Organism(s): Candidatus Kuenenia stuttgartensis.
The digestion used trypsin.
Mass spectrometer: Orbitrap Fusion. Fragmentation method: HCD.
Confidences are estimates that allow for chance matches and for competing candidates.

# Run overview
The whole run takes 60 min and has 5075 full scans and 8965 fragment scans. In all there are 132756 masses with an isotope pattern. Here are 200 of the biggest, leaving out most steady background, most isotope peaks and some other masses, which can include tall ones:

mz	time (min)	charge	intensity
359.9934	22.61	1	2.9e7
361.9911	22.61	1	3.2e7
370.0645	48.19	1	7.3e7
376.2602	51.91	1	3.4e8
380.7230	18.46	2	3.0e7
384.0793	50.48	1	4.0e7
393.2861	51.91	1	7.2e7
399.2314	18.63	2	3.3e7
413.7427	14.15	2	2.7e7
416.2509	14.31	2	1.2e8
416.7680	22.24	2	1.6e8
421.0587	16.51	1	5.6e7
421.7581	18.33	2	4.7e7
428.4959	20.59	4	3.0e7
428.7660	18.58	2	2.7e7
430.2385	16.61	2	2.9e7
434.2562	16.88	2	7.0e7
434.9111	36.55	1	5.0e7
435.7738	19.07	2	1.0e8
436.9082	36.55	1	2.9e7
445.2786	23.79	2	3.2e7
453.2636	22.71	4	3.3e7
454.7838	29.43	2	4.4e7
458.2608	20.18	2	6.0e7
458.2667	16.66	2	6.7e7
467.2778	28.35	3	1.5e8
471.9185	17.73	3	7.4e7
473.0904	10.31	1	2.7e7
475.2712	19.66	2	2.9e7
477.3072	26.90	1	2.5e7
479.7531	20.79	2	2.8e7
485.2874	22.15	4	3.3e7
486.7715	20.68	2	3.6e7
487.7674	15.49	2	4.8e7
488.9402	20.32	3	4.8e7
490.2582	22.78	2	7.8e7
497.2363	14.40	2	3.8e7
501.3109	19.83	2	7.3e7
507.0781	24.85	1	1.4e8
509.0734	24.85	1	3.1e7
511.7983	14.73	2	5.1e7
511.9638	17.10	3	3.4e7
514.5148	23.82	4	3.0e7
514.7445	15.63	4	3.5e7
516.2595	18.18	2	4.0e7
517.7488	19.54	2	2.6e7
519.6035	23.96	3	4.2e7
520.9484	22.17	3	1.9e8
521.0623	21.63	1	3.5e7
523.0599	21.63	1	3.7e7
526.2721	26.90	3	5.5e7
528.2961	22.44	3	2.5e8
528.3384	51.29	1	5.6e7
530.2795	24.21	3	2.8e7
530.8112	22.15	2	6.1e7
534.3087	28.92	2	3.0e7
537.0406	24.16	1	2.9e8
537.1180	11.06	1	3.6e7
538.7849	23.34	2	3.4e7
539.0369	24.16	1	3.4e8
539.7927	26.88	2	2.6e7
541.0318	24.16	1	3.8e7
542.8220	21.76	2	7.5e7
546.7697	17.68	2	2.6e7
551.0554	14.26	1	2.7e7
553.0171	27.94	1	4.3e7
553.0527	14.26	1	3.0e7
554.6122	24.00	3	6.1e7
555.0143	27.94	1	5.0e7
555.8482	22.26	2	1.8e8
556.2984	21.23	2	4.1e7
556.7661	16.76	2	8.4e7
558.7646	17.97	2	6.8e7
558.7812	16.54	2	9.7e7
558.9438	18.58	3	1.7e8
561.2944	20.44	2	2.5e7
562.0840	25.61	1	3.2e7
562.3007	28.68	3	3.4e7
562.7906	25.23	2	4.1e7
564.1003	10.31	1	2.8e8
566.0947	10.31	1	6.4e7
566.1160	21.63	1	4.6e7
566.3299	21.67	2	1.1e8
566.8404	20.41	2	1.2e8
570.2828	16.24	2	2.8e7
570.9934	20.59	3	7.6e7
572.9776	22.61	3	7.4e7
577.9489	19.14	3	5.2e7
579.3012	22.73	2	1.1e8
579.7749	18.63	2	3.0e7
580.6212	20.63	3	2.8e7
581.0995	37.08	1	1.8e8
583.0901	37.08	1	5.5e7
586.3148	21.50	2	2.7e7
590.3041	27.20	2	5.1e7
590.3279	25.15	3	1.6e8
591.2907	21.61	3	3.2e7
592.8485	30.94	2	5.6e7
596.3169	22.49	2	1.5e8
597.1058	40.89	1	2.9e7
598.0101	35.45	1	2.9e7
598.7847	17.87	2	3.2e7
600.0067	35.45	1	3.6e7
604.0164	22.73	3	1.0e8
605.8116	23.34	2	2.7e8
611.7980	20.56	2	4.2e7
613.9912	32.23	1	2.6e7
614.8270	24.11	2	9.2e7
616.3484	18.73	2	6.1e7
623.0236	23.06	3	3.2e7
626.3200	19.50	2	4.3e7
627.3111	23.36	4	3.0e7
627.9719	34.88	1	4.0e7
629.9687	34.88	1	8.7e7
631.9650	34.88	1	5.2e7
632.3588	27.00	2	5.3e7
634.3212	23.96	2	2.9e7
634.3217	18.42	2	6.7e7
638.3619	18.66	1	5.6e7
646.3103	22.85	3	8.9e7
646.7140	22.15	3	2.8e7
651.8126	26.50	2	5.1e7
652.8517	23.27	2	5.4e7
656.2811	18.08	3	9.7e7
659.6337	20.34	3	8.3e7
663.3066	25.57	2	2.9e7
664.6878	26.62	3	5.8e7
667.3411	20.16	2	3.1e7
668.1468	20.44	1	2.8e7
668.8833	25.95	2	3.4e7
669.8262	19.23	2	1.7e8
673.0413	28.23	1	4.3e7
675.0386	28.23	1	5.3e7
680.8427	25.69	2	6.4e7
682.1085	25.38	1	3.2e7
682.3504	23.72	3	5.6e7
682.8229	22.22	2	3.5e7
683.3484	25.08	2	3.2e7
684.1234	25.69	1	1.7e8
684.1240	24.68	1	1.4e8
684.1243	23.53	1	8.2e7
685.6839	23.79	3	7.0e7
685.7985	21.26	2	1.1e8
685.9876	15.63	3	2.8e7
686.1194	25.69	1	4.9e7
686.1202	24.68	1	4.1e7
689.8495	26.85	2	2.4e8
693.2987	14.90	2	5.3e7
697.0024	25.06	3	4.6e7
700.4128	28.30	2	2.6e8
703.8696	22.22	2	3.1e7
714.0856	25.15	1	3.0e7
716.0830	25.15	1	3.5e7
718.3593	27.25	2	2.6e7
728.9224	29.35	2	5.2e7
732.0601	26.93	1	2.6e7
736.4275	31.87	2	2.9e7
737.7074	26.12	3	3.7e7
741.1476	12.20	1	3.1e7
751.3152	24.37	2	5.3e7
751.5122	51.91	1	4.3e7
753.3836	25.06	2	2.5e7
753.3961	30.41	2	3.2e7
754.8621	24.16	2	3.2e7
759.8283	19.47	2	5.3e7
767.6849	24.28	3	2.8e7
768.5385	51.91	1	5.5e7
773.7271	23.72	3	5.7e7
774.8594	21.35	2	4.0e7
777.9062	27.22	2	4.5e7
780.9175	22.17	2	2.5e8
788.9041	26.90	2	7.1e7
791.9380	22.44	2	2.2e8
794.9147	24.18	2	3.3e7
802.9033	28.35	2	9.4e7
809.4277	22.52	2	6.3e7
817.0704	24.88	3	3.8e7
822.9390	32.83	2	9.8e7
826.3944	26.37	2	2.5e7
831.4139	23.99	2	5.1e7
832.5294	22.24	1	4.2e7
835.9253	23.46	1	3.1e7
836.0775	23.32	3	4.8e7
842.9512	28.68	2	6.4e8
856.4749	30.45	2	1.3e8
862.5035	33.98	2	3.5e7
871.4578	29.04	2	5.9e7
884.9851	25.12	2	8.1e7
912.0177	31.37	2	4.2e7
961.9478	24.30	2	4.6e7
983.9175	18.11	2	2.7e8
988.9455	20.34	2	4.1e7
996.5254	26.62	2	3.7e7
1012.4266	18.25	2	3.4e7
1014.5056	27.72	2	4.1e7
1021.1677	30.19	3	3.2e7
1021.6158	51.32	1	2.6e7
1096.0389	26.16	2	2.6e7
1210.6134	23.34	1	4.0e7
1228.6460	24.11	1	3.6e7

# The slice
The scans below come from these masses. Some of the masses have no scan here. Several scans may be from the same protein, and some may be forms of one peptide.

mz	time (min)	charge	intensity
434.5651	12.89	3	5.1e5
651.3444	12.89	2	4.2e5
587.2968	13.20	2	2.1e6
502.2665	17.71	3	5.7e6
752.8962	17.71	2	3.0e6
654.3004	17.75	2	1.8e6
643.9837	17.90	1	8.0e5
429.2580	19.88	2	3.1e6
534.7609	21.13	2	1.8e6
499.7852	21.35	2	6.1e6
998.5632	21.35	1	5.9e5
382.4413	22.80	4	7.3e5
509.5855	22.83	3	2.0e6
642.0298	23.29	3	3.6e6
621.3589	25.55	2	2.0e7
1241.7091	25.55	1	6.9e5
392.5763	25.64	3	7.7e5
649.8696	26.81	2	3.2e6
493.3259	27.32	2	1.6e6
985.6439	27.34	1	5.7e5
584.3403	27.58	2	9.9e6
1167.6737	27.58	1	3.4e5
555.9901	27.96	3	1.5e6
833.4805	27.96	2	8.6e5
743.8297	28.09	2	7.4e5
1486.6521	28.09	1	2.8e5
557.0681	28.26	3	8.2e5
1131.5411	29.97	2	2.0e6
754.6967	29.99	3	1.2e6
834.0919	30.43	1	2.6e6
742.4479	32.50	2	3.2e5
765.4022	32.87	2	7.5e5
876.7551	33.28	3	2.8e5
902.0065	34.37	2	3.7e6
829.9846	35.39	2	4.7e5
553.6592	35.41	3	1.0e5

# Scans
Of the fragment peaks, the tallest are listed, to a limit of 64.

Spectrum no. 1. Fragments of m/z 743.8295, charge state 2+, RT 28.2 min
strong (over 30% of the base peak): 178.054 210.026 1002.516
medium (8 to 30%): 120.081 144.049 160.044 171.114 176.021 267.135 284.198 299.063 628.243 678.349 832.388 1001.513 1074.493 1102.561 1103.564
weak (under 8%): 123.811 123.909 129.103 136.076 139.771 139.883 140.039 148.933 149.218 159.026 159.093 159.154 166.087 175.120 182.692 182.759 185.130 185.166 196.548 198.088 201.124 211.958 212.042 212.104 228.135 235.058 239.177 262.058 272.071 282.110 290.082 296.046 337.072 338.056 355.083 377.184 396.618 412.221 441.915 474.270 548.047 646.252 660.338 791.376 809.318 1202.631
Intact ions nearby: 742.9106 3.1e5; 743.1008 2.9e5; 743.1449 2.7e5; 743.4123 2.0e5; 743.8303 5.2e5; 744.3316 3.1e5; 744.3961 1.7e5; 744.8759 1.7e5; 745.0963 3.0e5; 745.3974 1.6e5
Fragment matches: imm(F) 120.081 | imm(Y) 136.076 | y1 166.087 | y2 267.135 | b2-H2O 272.071 | b2 290.082 | y3-H2O 377.184 | b5-H2O 628.243 | b5 646.252 | y6-H2O 660.338 | y6 678.349 | b6 809.318
Proposed peptide: EC(cam)LNEYPSVQTF (very likely)

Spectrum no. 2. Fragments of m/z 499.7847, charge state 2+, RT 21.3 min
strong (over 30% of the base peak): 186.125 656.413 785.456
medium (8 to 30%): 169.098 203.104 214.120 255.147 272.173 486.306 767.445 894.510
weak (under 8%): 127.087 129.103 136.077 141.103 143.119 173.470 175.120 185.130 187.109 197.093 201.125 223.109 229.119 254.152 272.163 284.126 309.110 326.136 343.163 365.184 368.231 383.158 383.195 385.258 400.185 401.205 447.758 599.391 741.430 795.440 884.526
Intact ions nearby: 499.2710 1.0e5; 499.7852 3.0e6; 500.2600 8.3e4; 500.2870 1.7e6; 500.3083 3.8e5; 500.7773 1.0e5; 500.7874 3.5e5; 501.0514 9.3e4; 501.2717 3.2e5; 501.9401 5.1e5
Fragment matches: y1 175.120 | a2 186.125 | b2-NH3 197.093 | internal-VE-CO 201.125 | b2 214.120 | internal-VE 229.119 | internal-GIT-H2O 254.152 | y2-NH3 255.147 | internal-GIT 272.163 | y2 272.173 | b3-NH3 326.136 | b3 343.163 | y3-NH3 368.231 | b4-NH3 383.158 | y3 385.258 | b4 400.185 | internal-EGIT 401.205 | y4 486.306 | y5 599.391 | y6 656.413 | y7-H2O 767.445 | y7 785.456 | y8 884.526
Proposed peptide: NVEGITLPR (near certain)

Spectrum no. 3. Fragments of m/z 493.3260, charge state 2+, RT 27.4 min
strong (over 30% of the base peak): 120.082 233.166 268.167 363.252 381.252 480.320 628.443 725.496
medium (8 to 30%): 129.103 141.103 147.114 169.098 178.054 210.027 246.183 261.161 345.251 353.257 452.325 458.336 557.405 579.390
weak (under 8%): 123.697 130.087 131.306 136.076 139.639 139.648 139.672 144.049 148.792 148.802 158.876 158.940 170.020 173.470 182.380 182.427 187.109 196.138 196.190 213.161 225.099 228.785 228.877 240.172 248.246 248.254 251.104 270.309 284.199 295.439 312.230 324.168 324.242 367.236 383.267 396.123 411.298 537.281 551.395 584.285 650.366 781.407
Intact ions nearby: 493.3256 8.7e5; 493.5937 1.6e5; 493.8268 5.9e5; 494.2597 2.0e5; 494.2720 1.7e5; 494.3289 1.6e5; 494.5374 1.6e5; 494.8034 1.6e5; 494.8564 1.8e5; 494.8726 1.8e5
Fragment matches: imm(F) 120.082 | y1-H2O 129.103 | y1-NH3 130.087 | internal-PA-CO 141.103 | y1 147.114 | internal-PA 169.098 | internal-VL 213.161 | a2 233.166 | y2 246.183 | b2 261.161 | internal-PAV 268.167 | internal-AVL 284.199 | internal-VLV 312.230 | y3 345.251 | y7²⁺ 363.252 | internal-LPAV 381.252 | internal-AVLV 383.267 | internal-VLVV 411.298 | y4 458.336 | internal-PAVLV 480.320 | y5 557.405 | internal-PAVLVV 579.390 | y6 628.443 | y7 725.496
Proposed peptide: FLPAVLVVK (near certain)

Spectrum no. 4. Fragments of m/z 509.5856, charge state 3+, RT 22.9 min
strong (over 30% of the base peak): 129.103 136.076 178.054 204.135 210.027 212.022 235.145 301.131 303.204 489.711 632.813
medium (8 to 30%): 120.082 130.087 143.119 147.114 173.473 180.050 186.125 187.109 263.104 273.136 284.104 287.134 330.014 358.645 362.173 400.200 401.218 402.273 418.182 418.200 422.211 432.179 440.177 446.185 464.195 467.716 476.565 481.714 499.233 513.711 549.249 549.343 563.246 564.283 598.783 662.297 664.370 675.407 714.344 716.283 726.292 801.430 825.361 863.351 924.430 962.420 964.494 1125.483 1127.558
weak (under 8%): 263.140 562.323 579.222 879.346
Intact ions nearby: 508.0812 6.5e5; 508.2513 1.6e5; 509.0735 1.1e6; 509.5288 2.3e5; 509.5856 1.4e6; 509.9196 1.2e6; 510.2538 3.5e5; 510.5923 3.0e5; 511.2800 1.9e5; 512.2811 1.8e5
Fragment matches: imm(F) 120.082 | y1-H2O 129.103 | y1-NH3 130.087 | imm(Y) 136.076 | y1 147.114 | y2-H2O 186.125 | y2-NH3 187.109 | y2 204.135 | a2 235.145 | internal-DF 263.104 | b2 263.140 | internal-YH-CO 273.136 | internal-YH 301.131 | y3 303.204 | internal-DFV 362.173 | b3 400.200 | y7²⁺ 401.218 | y4 402.273 | y10³⁺ 422.211 | internal-YHY 464.195 | y11³⁺ 476.565 | b7²⁺ 489.711 | internal-HDFV 499.233 | y5 549.343 | b8²⁺ 563.246 | y9²⁺ 564.283 | internal-YYHD 579.222 | y10²⁺ 632.813 | y6 664.370 | y11²⁺ 714.344 | y7 801.430 | y8 964.494 | b8 1125.483 | y9 1127.558
Proposed peptide: VYHYYHDFVVGK (near certain)

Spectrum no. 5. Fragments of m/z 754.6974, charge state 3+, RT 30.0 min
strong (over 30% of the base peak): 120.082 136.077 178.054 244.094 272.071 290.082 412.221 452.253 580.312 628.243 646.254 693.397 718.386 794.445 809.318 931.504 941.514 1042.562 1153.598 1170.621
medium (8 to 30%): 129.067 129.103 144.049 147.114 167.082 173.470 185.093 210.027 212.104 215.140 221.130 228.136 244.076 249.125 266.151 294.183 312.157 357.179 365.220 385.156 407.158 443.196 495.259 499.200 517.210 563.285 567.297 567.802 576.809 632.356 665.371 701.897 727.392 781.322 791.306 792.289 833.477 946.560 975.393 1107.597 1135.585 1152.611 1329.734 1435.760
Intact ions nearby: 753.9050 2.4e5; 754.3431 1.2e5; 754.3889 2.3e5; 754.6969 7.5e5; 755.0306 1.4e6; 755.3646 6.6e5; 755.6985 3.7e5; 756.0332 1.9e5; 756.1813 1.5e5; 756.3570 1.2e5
Relative to scan 1, this peptide measures about 775.43 Da heavier. Recurring here: that scan's b2, b5 and b6. Moved by the same mass: that scan's y1 to 941.514 (y8 here), y2 to 1042.562 (y9 here).
Fragment matches: imm(F) 120.082 | y1-H2O 129.103 | imm(Y) 136.077 | y1 147.114 | internal-PS-H2O 167.082 | internal-PS 185.093 | internal-TI 215.140 | internal-TF-CO 221.130 | internal-LN 228.136 | internal-NE 244.094 | internal-TF 249.125 | b2-H2O 272.071 | b2 290.082 | y2 294.183 | internal-LNE 357.179 | y3 365.220 | b3-H2O 385.156 | internal-NEY 407.158 | internal-PSVQ 412.221 | y4 452.253 | b4-H2O 499.200 | b4 517.210 | y5-NH3 563.285 | y10-H2O²⁺ 576.809 | y5 580.312 | b5-H2O 628.243 | b5 646.254 | y6 693.397 | y13-H2O²⁺ 718.386 | y13²⁺ 727.392 | a6 781.322 | b6-H2O 791.306 | b6-NH3 792.289 | y7 794.445 | b6 809.318 | y8 941.514 | b8-H2O 975.393 | y9 1042.562 | y10-H2O 1152.611 | y10-NH3 1153.598 | y10 1170.621 | y13-H2O 1435.760
Proposed peptide: EC(cam)LNEYPSVQTFTIQSAFK (near certain)

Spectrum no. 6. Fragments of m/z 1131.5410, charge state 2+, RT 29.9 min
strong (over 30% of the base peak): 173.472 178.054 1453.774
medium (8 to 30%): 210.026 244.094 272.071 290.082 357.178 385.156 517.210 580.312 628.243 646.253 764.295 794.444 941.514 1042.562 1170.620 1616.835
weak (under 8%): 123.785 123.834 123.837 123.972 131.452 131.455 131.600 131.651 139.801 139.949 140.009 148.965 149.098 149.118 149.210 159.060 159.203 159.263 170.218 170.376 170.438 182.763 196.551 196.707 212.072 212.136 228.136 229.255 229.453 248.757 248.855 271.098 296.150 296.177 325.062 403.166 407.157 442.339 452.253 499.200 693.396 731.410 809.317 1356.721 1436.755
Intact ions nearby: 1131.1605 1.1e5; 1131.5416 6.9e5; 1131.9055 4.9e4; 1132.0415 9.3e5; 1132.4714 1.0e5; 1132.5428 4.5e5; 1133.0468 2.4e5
The same neutral mass as scan 5, in a different charge state and at about the same time. Shared peaks include that scan's b6, y4, y5, y6, y7, y8, y9 and y10.
Fragment matches: internal-LN 228.136 | internal-NE 244.094 | b2-H2O 272.071 | b2 290.082 | internal-LNE 357.178 | b3-H2O 385.156 | b3 403.166 | internal-NEY 407.157 | y4 452.253 | b4-H2O 499.200 | b4 517.210 | y5 580.312 | b5-H2O 628.243 | b5 646.253 | y6 693.396 | y7 794.444 | b6 809.317 | y8 941.514 | y9 1042.562 | y10 1170.620 | y12 1356.721 | y13-NH3 1436.755 | y13 1453.774 | y14 1616.835
Proposed peptide: EC(cam)LNEYPSVQTFTIQSAFK (near certain)

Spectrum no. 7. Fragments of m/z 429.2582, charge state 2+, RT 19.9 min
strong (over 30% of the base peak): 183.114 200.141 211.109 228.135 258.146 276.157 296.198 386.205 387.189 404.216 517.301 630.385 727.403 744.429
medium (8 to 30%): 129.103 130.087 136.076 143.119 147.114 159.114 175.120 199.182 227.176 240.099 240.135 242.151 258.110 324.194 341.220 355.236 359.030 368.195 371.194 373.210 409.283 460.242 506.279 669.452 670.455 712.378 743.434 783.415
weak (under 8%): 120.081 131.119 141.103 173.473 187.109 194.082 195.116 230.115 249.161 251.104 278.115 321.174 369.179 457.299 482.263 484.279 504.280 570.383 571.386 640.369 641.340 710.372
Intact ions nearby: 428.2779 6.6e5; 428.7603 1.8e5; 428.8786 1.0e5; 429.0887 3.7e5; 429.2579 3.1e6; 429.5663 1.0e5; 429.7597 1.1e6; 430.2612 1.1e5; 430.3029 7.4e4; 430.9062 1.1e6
Fragment matches: y1-H2O 129.103 | y1-NH3 130.087 | y1 147.114 | internal-LL-CO 199.182 | a2 200.141 | b2-NH3 211.109 | internal-LL 227.176 | b2 228.135 | internal-QE-CO 230.115 | internal-QE-H2O 240.099 | internal-LQ 242.151 | internal-QE 258.110 | y2-H2O 258.146 | y2 276.157 | b3-NH3 324.194 | b3 341.220 | internal-LLQ 355.236 | internal-LQE 371.194 | y3-H2O 386.205 | y3-NH3 387.189 | y3 404.216 | internal-LLQE 484.279 | y4 517.301 | y5 630.385 | y6-NH3 727.403 | y6 744.429
Proposed peptide: LNLLQEK (near certain)

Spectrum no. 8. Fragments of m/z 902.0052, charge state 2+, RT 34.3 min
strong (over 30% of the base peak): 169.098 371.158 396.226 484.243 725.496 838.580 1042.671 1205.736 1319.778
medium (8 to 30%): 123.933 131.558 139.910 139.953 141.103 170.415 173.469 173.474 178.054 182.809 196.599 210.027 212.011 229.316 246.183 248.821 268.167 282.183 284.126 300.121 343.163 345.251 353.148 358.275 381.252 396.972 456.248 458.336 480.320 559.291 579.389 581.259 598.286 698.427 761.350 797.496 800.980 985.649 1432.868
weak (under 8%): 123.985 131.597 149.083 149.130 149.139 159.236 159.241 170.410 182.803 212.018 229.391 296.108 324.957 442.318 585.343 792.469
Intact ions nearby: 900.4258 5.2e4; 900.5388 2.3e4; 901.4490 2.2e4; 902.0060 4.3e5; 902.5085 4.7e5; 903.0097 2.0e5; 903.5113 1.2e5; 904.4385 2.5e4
Against scan 3, the neutral mass is about 817.36 Da heavier. Recurring here: scan 3's y2, y3, y4 and y7.
Fragment matches: internal-PA-CO 141.103 | internal-PA 169.098 | y2 246.183 | internal-PAV 268.167 | internal-PAL 282.183 | internal-DPA 284.126 | b3 300.121 | a4 343.163 | y3 345.251 | b4-H2O 353.148 | b4 371.158 | internal-LPAV 381.252 | internal-PALN 396.226 | a5 456.248 | y4 458.336 | internal-PAVLV 480.320 | b5 484.243 | internal-PALNY 559.291 | internal-PAVLVV 579.389 | b6-NH3 581.259 | b6 598.286 | y7 725.496 | b7 761.350 | y15-NH3²⁺ 792.469 | y15²⁺ 800.980 | y8 838.580 | y9 985.649 | y10 1042.671 | y11 1205.736 | y12 1319.778 | y13 1432.868
Proposed peptide: SDPALNYGFLPAVLVVK (near certain)

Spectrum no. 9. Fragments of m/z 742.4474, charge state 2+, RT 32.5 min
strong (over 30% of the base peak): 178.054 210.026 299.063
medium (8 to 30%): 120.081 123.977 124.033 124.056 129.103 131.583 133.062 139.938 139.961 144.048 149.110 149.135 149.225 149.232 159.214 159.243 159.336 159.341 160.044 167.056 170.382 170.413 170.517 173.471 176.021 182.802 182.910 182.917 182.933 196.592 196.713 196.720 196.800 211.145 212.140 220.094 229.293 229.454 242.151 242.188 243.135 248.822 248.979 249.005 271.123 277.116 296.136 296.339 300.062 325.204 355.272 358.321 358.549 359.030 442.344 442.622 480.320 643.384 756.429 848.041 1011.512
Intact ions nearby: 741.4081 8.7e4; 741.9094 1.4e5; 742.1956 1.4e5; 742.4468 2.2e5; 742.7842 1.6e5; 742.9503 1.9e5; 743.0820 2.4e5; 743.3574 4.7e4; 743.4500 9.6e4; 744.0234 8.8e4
Fragment matches: y1 133.062 | y2 220.094 | b2 242.188 | y3 277.116 | b3 355.272 | y8 756.429
Proposed peptide: LKIPIYPILGVGSN (likely)

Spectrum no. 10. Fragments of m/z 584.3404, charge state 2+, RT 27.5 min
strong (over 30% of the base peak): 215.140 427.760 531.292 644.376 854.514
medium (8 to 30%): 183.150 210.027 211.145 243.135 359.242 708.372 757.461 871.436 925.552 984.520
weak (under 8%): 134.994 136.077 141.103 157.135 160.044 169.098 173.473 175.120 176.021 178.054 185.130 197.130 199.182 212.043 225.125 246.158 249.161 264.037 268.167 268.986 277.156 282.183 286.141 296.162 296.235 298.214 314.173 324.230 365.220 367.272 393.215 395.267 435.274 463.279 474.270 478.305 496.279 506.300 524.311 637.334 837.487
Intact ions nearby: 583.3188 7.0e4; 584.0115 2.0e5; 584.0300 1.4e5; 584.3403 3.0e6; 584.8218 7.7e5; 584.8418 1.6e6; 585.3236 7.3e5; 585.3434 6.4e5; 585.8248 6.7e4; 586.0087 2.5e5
Fragment matches: internal-AP-CO 141.103 | internal-LA-CO 157.135 | internal-AP 169.098 | y1 175.120 | internal-PL-CO 183.150 | internal-LA 185.130 | internal-PL 211.145 | a2 215.140 | b2-H2O 225.125 | b2 243.135 | y2 246.158 | internal-LAP 282.183 | internal-IGD 286.141 | b3-H2O 296.162 | b3 314.173 | internal-PLI 324.230 | y3 359.242 | b4-H2O 393.215 | internal-LAPL 395.267 | y8²⁺ 427.760 | y9²⁺ 463.279 | y4 474.270 | internal-PLIGD 496.279 | b5-H2O 506.300 | b5 524.311 | y5 531.292 | y6 644.376 | y7 757.461 | y8-NH3 837.487 | y8 854.514 | y9 925.552
Proposed peptide: ELAPLIGDIAR (near certain)

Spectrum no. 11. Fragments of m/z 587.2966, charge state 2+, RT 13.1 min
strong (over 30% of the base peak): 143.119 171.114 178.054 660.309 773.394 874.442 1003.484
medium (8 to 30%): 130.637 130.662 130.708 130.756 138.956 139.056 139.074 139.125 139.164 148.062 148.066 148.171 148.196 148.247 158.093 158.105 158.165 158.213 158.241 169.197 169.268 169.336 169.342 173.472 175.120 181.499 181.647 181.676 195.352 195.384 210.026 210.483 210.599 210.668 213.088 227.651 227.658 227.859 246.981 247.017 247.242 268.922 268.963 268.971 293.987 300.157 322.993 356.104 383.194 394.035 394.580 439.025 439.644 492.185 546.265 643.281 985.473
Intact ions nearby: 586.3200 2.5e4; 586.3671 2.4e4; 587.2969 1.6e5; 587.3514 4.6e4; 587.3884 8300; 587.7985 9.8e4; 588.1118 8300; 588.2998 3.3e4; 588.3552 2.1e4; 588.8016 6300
Fragment matches: a2 143.119 | y1-NH3 158.093 | b2 171.114 | y1 175.120 | b3 300.157 | b4-H2O 383.194 | y4 546.265 | y5-NH3 643.281 | y5 660.309 | y6 773.394 | y7 874.442 | y8-H2O 985.473 | y8 1003.484
Proposed peptide: AVETINNQER (near certain)

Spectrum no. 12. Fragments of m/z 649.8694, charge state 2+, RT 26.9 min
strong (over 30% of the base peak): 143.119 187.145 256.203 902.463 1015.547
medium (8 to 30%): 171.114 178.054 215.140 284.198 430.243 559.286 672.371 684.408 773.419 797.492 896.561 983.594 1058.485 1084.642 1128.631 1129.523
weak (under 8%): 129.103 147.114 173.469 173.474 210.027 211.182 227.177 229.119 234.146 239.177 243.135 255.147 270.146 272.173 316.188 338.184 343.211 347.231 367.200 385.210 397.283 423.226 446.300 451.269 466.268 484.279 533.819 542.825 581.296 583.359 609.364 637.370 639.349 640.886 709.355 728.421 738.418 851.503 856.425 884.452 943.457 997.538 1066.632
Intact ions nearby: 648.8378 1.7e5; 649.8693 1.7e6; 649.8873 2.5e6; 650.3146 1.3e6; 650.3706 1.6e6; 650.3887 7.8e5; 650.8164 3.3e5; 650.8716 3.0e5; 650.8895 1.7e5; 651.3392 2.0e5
Fragment matches: a1 143.119 | b1 171.114 | internal-TL-CO 187.145 | internal-TL 215.140 | internal-LL 227.177 | internal-LE 243.135 | y2-NH3 255.147 | a2 256.203 | y2 272.173 | b2 284.198 | y3 343.211 | b3 397.283 | y4 430.243 | y5 559.286 | b5-H2O 609.364 | y6 672.371 | y7 773.419 | y8-H2O 884.452 | y8 902.463 | y9-H2O 997.538 | y9 1015.547 | y10 1128.631
Proposed peptide: (cam)-ILLETLESAPR (very likely)

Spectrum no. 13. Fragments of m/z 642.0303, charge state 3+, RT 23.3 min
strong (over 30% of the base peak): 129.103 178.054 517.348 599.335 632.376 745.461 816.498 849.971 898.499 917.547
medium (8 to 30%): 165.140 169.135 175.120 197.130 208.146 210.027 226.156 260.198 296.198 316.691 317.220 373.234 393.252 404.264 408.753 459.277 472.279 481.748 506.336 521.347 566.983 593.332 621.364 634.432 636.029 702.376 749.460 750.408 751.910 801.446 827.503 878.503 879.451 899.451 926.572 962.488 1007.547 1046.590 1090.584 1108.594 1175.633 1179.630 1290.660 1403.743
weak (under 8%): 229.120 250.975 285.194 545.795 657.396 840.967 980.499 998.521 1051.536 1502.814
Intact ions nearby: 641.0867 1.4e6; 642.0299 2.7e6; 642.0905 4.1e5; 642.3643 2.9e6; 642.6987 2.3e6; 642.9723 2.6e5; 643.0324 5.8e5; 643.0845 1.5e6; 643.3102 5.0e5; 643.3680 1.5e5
Fragment matches: internal-PV-CO 169.135 | y1 175.120 | internal-PV 197.130 | b2-H2O 208.146 | b2 226.156 | internal-ID 229.120 | internal-PVV 296.198 | y5²⁺ 316.691 | y6²⁺ 373.234 | internal-PPVV 393.252 | y3 404.264 | y7²⁺ 408.753 | y8²⁺ 459.277 | internal-PPVVI 506.336 | y4 517.348 | b5 521.347 | b10-H2O²⁺ 545.795 | y15³⁺ 566.983 | y16³⁺ 599.335 | internal-PPVVID 621.364 | y5 632.376 | b6 634.432 | prec-H2O³⁺ 636.029 | y12²⁺ 702.376 | y6 745.461 | b7 749.460 | y13²⁺ 751.910 | y14²⁺ 801.446 | y7 816.498 | y15-H2O²⁺ 840.967 | y15²⁺ 849.971 | b8 878.503 | y16²⁺ 898.499 | y8 917.547 | b9 1007.547 | y9 1046.590 | b10-H2O 1090.584 | b10 1108.594 | y10 1175.633 | b11 1179.630 | y11 1290.660 | y12 1403.743 | y13 1502.814
Proposed peptide: KPPVVIDEETALDITKR (near certain)

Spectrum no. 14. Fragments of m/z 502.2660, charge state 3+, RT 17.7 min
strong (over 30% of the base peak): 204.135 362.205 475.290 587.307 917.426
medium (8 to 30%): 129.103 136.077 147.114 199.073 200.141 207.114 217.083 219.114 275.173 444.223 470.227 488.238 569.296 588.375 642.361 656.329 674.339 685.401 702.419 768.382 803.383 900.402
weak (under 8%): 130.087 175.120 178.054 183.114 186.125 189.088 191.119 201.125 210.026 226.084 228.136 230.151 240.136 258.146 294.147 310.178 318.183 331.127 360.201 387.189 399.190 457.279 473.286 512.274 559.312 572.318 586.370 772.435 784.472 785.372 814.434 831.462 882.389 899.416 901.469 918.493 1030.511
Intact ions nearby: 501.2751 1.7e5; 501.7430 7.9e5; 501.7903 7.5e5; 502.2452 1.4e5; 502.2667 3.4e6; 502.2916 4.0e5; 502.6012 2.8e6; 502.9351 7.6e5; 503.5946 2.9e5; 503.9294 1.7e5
Fragment matches: y1-H2O 129.103 | y1-NH3 130.087 | y1 147.114 | internal-TV-H2O 183.114 | y2-H2O 186.125 | internal-SE-CO 189.088 | internal-SE-H2O 199.073 | internal-NI-CO 200.141 | internal-TV 201.125 | y2 204.135 | internal-SE 217.083 | internal-NI 228.136 | a2 230.151 | b2-H2O 240.136 | b2 258.146 | y3 275.173 | internal-SEN 331.127 | y4 362.205 | b3 387.189 | y5-H2O 457.279 | b4-H2O 470.227 | y5 475.290 | b4 488.238 | a5 559.312 | b5-H2O 569.296 | b5 587.307 | y6 588.375 | b6-H2O 656.329 | b6 674.339 | y7 702.419 | b7-H2O 785.372 | b7 803.383 | y8-NH3 814.434 | y8 831.462 | b8-H2O 899.416 | b8-NH3 900.402 | y9-NH3 901.469 | b8 917.426 | y9 918.493 | b9 1030.511
Proposed peptide: KEETVSENIISAGK (near certain)

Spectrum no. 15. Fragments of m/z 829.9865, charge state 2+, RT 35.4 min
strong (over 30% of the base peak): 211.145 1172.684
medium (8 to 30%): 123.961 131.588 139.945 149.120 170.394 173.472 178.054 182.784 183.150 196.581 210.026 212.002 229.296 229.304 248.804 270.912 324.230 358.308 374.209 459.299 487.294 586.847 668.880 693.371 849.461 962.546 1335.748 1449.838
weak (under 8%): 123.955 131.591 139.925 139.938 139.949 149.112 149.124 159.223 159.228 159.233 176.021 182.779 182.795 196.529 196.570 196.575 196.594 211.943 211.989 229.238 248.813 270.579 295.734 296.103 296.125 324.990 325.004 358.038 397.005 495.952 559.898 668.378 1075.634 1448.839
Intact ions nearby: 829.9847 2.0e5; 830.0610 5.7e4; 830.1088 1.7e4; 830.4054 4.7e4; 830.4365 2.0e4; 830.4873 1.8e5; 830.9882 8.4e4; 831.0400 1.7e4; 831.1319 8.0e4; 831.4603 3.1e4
Fragment matches: a2 183.150 | b2 211.145 | b3 324.230 | internal-PIY 374.209 | a4 459.299 | b4 487.294 | y11²⁺ 586.847 | y12²⁺ 668.378 | y12²⁺+i 668.880 | y6 693.371 | y8 849.461 | y9 962.546 | y10 1075.634 | y11 1172.684 | y12 1335.748 | y13 1448.839 | y13+i 1449.838
Proposed peptide: IPIYPILGVGSNLFR (near certain)

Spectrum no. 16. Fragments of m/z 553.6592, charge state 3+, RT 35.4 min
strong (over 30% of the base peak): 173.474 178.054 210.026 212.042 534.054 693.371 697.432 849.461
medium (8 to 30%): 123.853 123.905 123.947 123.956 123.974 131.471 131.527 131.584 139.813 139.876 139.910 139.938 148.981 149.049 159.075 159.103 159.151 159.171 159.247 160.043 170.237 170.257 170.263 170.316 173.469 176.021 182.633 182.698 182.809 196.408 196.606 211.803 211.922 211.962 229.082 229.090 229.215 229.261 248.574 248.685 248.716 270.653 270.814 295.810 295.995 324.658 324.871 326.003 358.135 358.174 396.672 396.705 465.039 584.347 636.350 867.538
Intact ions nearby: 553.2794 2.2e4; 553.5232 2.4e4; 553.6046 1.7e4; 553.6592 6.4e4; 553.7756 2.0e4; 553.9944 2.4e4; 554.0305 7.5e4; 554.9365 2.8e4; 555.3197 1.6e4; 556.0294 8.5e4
Fragment matches: b5 584.347 | y5 636.350 | y6 693.371 | b6 697.432 | y8 849.461 | b8 867.538
Proposed peptide: IPIYPILGVGSNLFR (very likely)

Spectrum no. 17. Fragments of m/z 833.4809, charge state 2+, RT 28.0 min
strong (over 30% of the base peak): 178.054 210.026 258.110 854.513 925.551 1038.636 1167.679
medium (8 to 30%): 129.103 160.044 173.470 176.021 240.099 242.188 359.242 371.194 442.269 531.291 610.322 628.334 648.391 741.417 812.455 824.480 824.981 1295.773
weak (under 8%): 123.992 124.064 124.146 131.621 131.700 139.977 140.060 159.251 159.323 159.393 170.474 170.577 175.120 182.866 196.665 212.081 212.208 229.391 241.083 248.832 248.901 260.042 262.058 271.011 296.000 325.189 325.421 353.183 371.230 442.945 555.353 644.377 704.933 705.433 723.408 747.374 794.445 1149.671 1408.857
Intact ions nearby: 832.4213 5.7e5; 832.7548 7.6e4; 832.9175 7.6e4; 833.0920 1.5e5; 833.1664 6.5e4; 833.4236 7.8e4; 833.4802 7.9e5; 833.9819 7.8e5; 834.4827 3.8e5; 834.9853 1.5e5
Against scan 10, the neutral mass is about 498.28 Da heavier. The peaks in common include that scan's y1, y3, y5, y6, y8 and y9. Moved by the same mass: scan 10's b2 to 741.417 (b6 here), b3 to 812.455 (b7 here).
Fragment matches: y1 175.120 | b2-H2O 240.099 | b2-NH3 241.083 | internal-IK 242.188 | b2 258.110 | b3-H2O 353.183 | y3 359.242 | b3 371.194 | internal-IKE 371.230 | internal-KELA 442.269 | y5 531.291 | b5-H2O 610.322 | b5 628.334 | y6 644.377 | y12²⁺ 648.391 | y13²⁺ 704.933 | y13²⁺+i 705.433 | b6-H2O 723.408 | b6 741.417 | b7-H2O 794.445 | b7 812.455 | prec-H2O²⁺ 824.480 | prec-H2O²⁺+i 824.981 | y8 854.513 | y9 925.551 | y10 1038.636 | y11-H2O 1149.671 | y11 1167.679 | y12 1295.773 | y13 1408.857
Proposed peptide: EQIKELAPLIGDIAR (near certain)

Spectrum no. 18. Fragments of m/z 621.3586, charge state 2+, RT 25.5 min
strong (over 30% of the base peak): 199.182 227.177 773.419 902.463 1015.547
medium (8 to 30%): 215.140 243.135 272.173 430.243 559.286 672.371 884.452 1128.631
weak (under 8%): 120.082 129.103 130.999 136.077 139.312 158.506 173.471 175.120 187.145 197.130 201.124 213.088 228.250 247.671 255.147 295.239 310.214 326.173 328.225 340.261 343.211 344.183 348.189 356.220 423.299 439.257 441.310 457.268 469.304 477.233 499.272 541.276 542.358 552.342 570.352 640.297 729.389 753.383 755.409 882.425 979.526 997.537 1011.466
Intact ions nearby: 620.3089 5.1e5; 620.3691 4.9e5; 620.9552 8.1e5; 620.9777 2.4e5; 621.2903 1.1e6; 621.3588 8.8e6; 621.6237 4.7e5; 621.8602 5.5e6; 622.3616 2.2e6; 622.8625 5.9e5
Compared with scan 12, this peptide measures about 57.02 Da lighter. Shared peaks include that scan's y3, y4, y5, y6, y7, y8, y9 and y10. Shifted by that mass: scan 12's b2 to 227.177, b3 to 340.261.
Fragment matches: y1 175.120 | internal-TL-CO 187.145 | internal-TL-H2O 197.130 | a2 199.182 | internal-TL 215.140 | b2 227.177 | internal-LE 243.135 | y2-NH3 255.147 | y2 272.173 | internal-LET-H2O 326.173 | b3 340.261 | y3 343.211 | internal-LET 344.183 | internal-LLE 356.220 | y4 430.243 | a4 441.310 | internal-LLET 457.268 | b4 469.304 | y9-H2O²⁺ 499.272 | y5-H2O 541.276 | a5 542.358 | b5-H2O 552.342 | y5 559.286 | b5 570.352 | y6 672.371 | y7-H2O 755.409 | y7 773.419 | y8-H2O 884.452 | y8 902.463 | y9-H2O 997.537 | y9 1015.547 | y10 1128.631
Proposed peptide: ILLETLESAPR (near certain)

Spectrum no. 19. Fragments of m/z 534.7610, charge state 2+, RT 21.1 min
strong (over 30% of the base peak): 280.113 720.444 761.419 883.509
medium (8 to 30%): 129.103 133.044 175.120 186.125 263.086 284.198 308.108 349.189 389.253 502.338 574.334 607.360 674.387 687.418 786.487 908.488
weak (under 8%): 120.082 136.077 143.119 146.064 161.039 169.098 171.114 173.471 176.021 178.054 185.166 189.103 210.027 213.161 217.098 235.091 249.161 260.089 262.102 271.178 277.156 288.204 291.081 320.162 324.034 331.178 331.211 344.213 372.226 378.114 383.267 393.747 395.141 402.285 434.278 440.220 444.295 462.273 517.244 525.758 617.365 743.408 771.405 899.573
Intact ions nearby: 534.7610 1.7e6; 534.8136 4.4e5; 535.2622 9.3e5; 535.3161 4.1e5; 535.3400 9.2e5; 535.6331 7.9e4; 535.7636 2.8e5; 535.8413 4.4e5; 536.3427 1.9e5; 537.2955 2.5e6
Fragment matches: imm(F) 120.082 | a1 133.044 | y1 175.120 | internal-SGD 260.089 | y2-NH3 271.178 | a2 280.113 | y2 288.204 | b2 308.108 | y3-NH3 372.226 | y3 389.253 | b3 395.141 | y4 502.338 | prec-H2O²⁺ 525.758 | y5 617.365 | y6 674.387 | y7-H2O 743.408 | y7 761.419 | y8 908.488
Proposed peptide: C(cam)FSGDITIR (near certain)
Likely also present: GKYLYIGVR, charge 2, m/z 534.81; its peaks: b2 186.125 | y3 331.211 | b3 349.189 | y4 444.295 | b4 462.273 | y5 607.360 | y6 720.444 | y7 883.509

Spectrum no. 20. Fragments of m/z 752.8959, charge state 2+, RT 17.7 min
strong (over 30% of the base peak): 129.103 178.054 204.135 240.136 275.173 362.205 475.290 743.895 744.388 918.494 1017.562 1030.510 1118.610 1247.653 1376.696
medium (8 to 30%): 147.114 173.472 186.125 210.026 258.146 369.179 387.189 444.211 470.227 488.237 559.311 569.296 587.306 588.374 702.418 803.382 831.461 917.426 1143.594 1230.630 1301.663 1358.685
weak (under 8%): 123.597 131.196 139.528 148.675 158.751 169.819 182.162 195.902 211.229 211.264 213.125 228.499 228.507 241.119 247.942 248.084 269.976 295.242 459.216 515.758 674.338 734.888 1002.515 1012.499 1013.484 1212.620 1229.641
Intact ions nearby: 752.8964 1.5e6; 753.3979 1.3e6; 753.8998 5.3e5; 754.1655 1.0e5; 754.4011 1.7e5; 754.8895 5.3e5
Same neutral mass as scan 14, at another charge and at about the same time. The peaks in common include that scan's y2, y3, y4, y5, y6, y7, y8 and y9.
Fragment matches: y1-H2O 129.103 | y1 147.114 | y2-H2O 186.125 | y2 204.135 | b2-H2O 240.136 | b2-NH3 241.119 | b2 258.146 | y3 275.173 | y4 362.205 | b3-H2O 369.179 | b3 387.189 | internal-SENI 444.211 | b8²⁺ 459.216 | b4-H2O 470.227 | y5 475.290 | b4 488.237 | b9²⁺ 515.758 | a5 559.311 | b5-H2O 569.296 | b5 587.306 | y6 588.374 | b6 674.338 | y7 702.418 | prec-H2O²⁺ 743.895 | prec-NH3²⁺ 744.388 | b7 803.382 | y8 831.461 | b8 917.426 | y9 918.494 | a9 1002.515 | b9-H2O 1012.499 | b9-NH3 1013.484 | y10 1017.562 | b9 1030.510 | y11 1118.610 | b10 1143.594 | b11-H2O 1212.620 | y12-H2O 1229.641 | b11 1230.630 | y12 1247.653 | b12 1301.663 | b13 1358.685 | y13 1376.696
Proposed peptide: KEETVSENIISAGK (near certain)

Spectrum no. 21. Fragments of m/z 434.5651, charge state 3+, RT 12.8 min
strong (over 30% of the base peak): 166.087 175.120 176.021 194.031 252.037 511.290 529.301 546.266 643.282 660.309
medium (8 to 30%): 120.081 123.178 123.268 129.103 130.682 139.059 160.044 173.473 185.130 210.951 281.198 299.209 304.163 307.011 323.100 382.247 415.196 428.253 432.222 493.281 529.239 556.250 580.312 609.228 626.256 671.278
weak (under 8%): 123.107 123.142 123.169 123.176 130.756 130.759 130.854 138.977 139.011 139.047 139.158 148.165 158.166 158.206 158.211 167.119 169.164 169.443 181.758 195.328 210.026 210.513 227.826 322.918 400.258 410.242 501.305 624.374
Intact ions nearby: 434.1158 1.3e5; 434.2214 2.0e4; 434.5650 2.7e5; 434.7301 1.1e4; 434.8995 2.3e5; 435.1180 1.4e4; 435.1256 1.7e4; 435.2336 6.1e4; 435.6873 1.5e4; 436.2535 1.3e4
Against scan 11, the neutral mass is about 128.09 Da heavier. Shared peaks include that scan's y1, y4 and y5. Moved by the same mass: that scan's b2 to 299.209 (b3 here), b3 to 428.253 (b4 here).
Fragment matches: y1 175.120 | b3-H2O 281.198 | b3 299.209 | y2 304.163 | a4 400.258 | b4-H2O 410.242 | y3-NH3 415.196 | b4 428.253 | y3 432.222 | a5 501.305 | b5-H2O 511.290 | y4-NH3 529.239 | b5 529.301 | y4 546.266 | b6-H2O 624.374 | y5-NH3 643.282 | y5 660.309
Proposed peptide: KAVETINNQER (near certain)

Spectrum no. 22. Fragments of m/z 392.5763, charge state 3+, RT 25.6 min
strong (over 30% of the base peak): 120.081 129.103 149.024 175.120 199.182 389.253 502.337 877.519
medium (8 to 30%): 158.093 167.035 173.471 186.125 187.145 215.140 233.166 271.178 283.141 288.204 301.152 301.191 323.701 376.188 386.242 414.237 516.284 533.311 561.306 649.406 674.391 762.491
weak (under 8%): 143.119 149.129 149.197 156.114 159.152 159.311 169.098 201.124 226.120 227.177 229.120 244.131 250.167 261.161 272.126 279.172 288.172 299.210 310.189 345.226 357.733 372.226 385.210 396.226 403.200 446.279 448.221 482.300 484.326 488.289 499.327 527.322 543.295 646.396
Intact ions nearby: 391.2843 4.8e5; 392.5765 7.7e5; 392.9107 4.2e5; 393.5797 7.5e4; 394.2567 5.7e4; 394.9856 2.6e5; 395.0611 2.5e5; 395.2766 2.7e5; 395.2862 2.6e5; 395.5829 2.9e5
Fragment matches: imm(F) 120.081 | a2 143.119 | y1-NH3 158.093 | y1 175.120 | y3-H2O²⁺ 186.125 | internal-IT-CO 187.145 | internal-DL-CO 201.124 | internal-IT 215.140 | internal-DL 229.120 | internal-LF-CO 233.166 | internal-KD 244.131 | internal-LF 261.161 | y2-NH3 271.178 | y2 288.204 | b3 299.210 | internal-GKD 301.152 | y3-NH3 372.226 | internal-DLF 376.188 | a4 386.242 | y3 389.253 | b4-H2O 396.226 | b4 414.237 | y4-H2O 484.326 | a5 499.327 | y4 502.337 | b5 527.322 | a6 646.396 | y5 649.406 | b6 674.391 | y6 762.491 | y7 877.519
Proposed peptide: IGKDLFITLR (near certain)

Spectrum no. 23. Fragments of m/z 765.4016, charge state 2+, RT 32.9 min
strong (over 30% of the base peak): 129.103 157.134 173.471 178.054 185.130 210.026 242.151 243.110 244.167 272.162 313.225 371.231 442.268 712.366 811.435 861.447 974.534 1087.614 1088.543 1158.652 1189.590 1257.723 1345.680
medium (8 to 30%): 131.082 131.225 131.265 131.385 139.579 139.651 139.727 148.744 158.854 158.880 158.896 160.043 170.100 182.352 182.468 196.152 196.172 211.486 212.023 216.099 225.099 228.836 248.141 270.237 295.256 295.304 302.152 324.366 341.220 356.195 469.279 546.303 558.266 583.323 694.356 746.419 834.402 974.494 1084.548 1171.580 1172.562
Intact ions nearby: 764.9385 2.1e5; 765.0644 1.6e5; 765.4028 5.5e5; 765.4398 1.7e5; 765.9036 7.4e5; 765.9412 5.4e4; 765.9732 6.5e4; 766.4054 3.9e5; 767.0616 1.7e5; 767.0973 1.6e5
Fragment matches: a2 157.134 | b2 185.130 | y2-H2O 225.099 | b3 242.151 | y2 243.110 | a4 313.225 | b4 341.220 | y3 356.195 | internal-LGVT 371.231 | b5 442.268 | y4 469.279 | y5 583.323 | y6-H2O 694.356 | y6 712.366 | y7 811.435 | y8 974.494 | y9 1088.543 | y10-H2O 1171.580 | y10-NH3 1172.562 | y10 1189.590 | y12 1345.680
Proposed peptide: ALGVTNYVENLLHS (near certain)

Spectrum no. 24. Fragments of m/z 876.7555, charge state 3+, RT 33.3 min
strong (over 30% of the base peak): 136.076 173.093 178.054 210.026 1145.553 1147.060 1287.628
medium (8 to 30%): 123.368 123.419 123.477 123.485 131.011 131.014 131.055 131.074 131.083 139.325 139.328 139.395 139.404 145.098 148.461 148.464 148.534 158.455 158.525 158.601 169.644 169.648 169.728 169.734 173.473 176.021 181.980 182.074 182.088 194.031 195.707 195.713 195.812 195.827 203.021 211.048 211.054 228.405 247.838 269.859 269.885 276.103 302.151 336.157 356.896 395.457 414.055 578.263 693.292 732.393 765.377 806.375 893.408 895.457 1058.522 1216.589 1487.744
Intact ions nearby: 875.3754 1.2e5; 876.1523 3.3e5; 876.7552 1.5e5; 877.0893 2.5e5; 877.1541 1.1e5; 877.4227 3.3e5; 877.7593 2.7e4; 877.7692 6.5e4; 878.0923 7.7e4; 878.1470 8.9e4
Fragment matches: imm(Y) 136.076 | a2 145.098 | b2 173.093 | internal-PGF 302.151 | b3 336.157 | internal-PGFFE 578.263 | internal-PGFFED 693.292 | y6 732.393 | y7 895.457 | y8 1058.522 | y9 1145.553 | y20²⁺ 1147.060 | y10 1216.589 | y11 1287.628 | y13 1487.744
Proposed peptide: TAYPGFFEDISIAASYYNEDVKK (very likely)

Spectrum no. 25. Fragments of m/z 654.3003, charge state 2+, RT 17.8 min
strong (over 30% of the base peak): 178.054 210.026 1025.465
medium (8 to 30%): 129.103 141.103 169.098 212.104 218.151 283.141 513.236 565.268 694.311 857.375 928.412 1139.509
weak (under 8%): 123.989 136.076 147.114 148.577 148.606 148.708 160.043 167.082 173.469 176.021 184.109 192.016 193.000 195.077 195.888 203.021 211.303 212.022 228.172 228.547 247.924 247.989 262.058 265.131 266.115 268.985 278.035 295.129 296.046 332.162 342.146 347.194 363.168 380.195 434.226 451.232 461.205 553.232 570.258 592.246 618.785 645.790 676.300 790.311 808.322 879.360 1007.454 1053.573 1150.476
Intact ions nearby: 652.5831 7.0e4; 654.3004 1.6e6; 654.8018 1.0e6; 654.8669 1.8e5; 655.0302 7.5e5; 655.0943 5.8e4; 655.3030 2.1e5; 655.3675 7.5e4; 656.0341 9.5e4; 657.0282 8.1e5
Fragment matches: y1-H2O 129.103 | imm(Y) 136.076 | a2 141.103 | y1 147.114 | b2 169.098 | internal-PN-CO 184.109 | internal-PN 212.104 | y2 218.151 | b3-H2O 265.131 | b3-NH3 266.115 | b3 283.141 | internal-PAY 332.162 | y3 347.194 | b4-NH3 363.168 | b4 380.195 | y4 434.226 | b5 451.232 | internal-PAYE 461.205 | y9²⁺ 513.236 | y5 565.268 | y10²⁺ 570.258 | internal-PAYEM 592.246 | y11²⁺ 618.785 | prec-NH3²⁺ 645.790 | y6-H2O 676.300 | y6 694.311 | y7 857.375 | y8 928.412 | y9-H2O 1007.454 | y9 1025.465 | y10 1139.509
Proposed peptide: APNPAYEMSEAK (near certain)

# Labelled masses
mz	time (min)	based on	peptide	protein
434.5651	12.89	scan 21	KAVETINNQER	ppcA
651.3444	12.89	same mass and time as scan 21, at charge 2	KAVETINNQER	ppcA
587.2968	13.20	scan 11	AVETINNQER	ppcA
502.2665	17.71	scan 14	KEETVSENIISAGK	ppcA
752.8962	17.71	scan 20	KEETVSENIISAGK	ppcA
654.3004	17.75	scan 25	APNPAYEMSEAK	ppcA
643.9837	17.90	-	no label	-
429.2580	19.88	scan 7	LNLLQEK	ppcA
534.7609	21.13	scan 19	C(cam)FSGDITIR	ppcA
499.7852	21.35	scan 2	NVEGITLPR	ppcA
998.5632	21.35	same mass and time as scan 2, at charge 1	NVEGITLPR	ppcA
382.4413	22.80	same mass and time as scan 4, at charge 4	VYHYYHDFVVGK	ppcA
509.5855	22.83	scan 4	VYHYYHDFVVGK	ppcA
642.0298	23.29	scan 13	KPPVVIDEETALDITKR	ppcA
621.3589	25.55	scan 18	ILLETLESAPR	ppcA
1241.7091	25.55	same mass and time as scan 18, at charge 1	ILLETLESAPR	ppcA
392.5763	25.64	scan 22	IGKDLFITLR	ppcA
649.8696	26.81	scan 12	(cam)-ILLETLESAPR	ppcA
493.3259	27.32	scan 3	FLPAVLVVK	ppcA
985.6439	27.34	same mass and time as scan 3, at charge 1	FLPAVLVVK	ppcA
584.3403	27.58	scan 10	ELAPLIGDIAR	ppcA
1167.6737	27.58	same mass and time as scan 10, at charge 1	ELAPLIGDIAR	ppcA
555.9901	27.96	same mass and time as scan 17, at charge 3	EQIKELAPLIGDIAR	ppcA
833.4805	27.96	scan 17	EQIKELAPLIGDIAR	ppcA
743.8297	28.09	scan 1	EC(cam)LNEYPSVQTF	ppcA
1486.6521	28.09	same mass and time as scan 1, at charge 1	EC(cam)LNEYPSVQTF	ppcA
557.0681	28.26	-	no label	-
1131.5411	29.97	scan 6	EC(cam)LNEYPSVQTFTIQSAFK	ppcA
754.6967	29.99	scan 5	EC(cam)LNEYPSVQTFTIQSAFK	ppcA
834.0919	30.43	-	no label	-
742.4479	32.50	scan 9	LKIPIYPILGVGSN (uncertain)	ppcA, if the peptide is right
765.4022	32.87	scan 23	ALGVTNYVENLLHS	ppcA
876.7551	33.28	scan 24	TAYPGFFEDISIAASYYNEDVKK	ppcA
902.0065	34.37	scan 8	SDPALNYGFLPAVLVVK	ppcA
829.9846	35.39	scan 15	IPIYPILGVGSNLFR	ppcA
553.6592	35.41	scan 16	IPIYPILGVGSNLFR	ppcA

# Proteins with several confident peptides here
- Scans 1, 2, 3, 4, 5, 6, 7, 8, 10, 11, 12, 13, 14, 15, 16, 17, 18, 19, 20, 21, 22, 23, 24 and 25: 20 peptides of Phosphoenolpyruvate carboxylase (ppcA, Q1PXR4, Kuenenia stuttgartiensis). These scans cover residues 78-110, 144-155, 160-168, 217-233, 239-245, 248-262, 272-290, 300-327, 334-348, 368-376, 409-431, 444-457 and 471-484 of its 490 residues. Scan 9 may belong here too.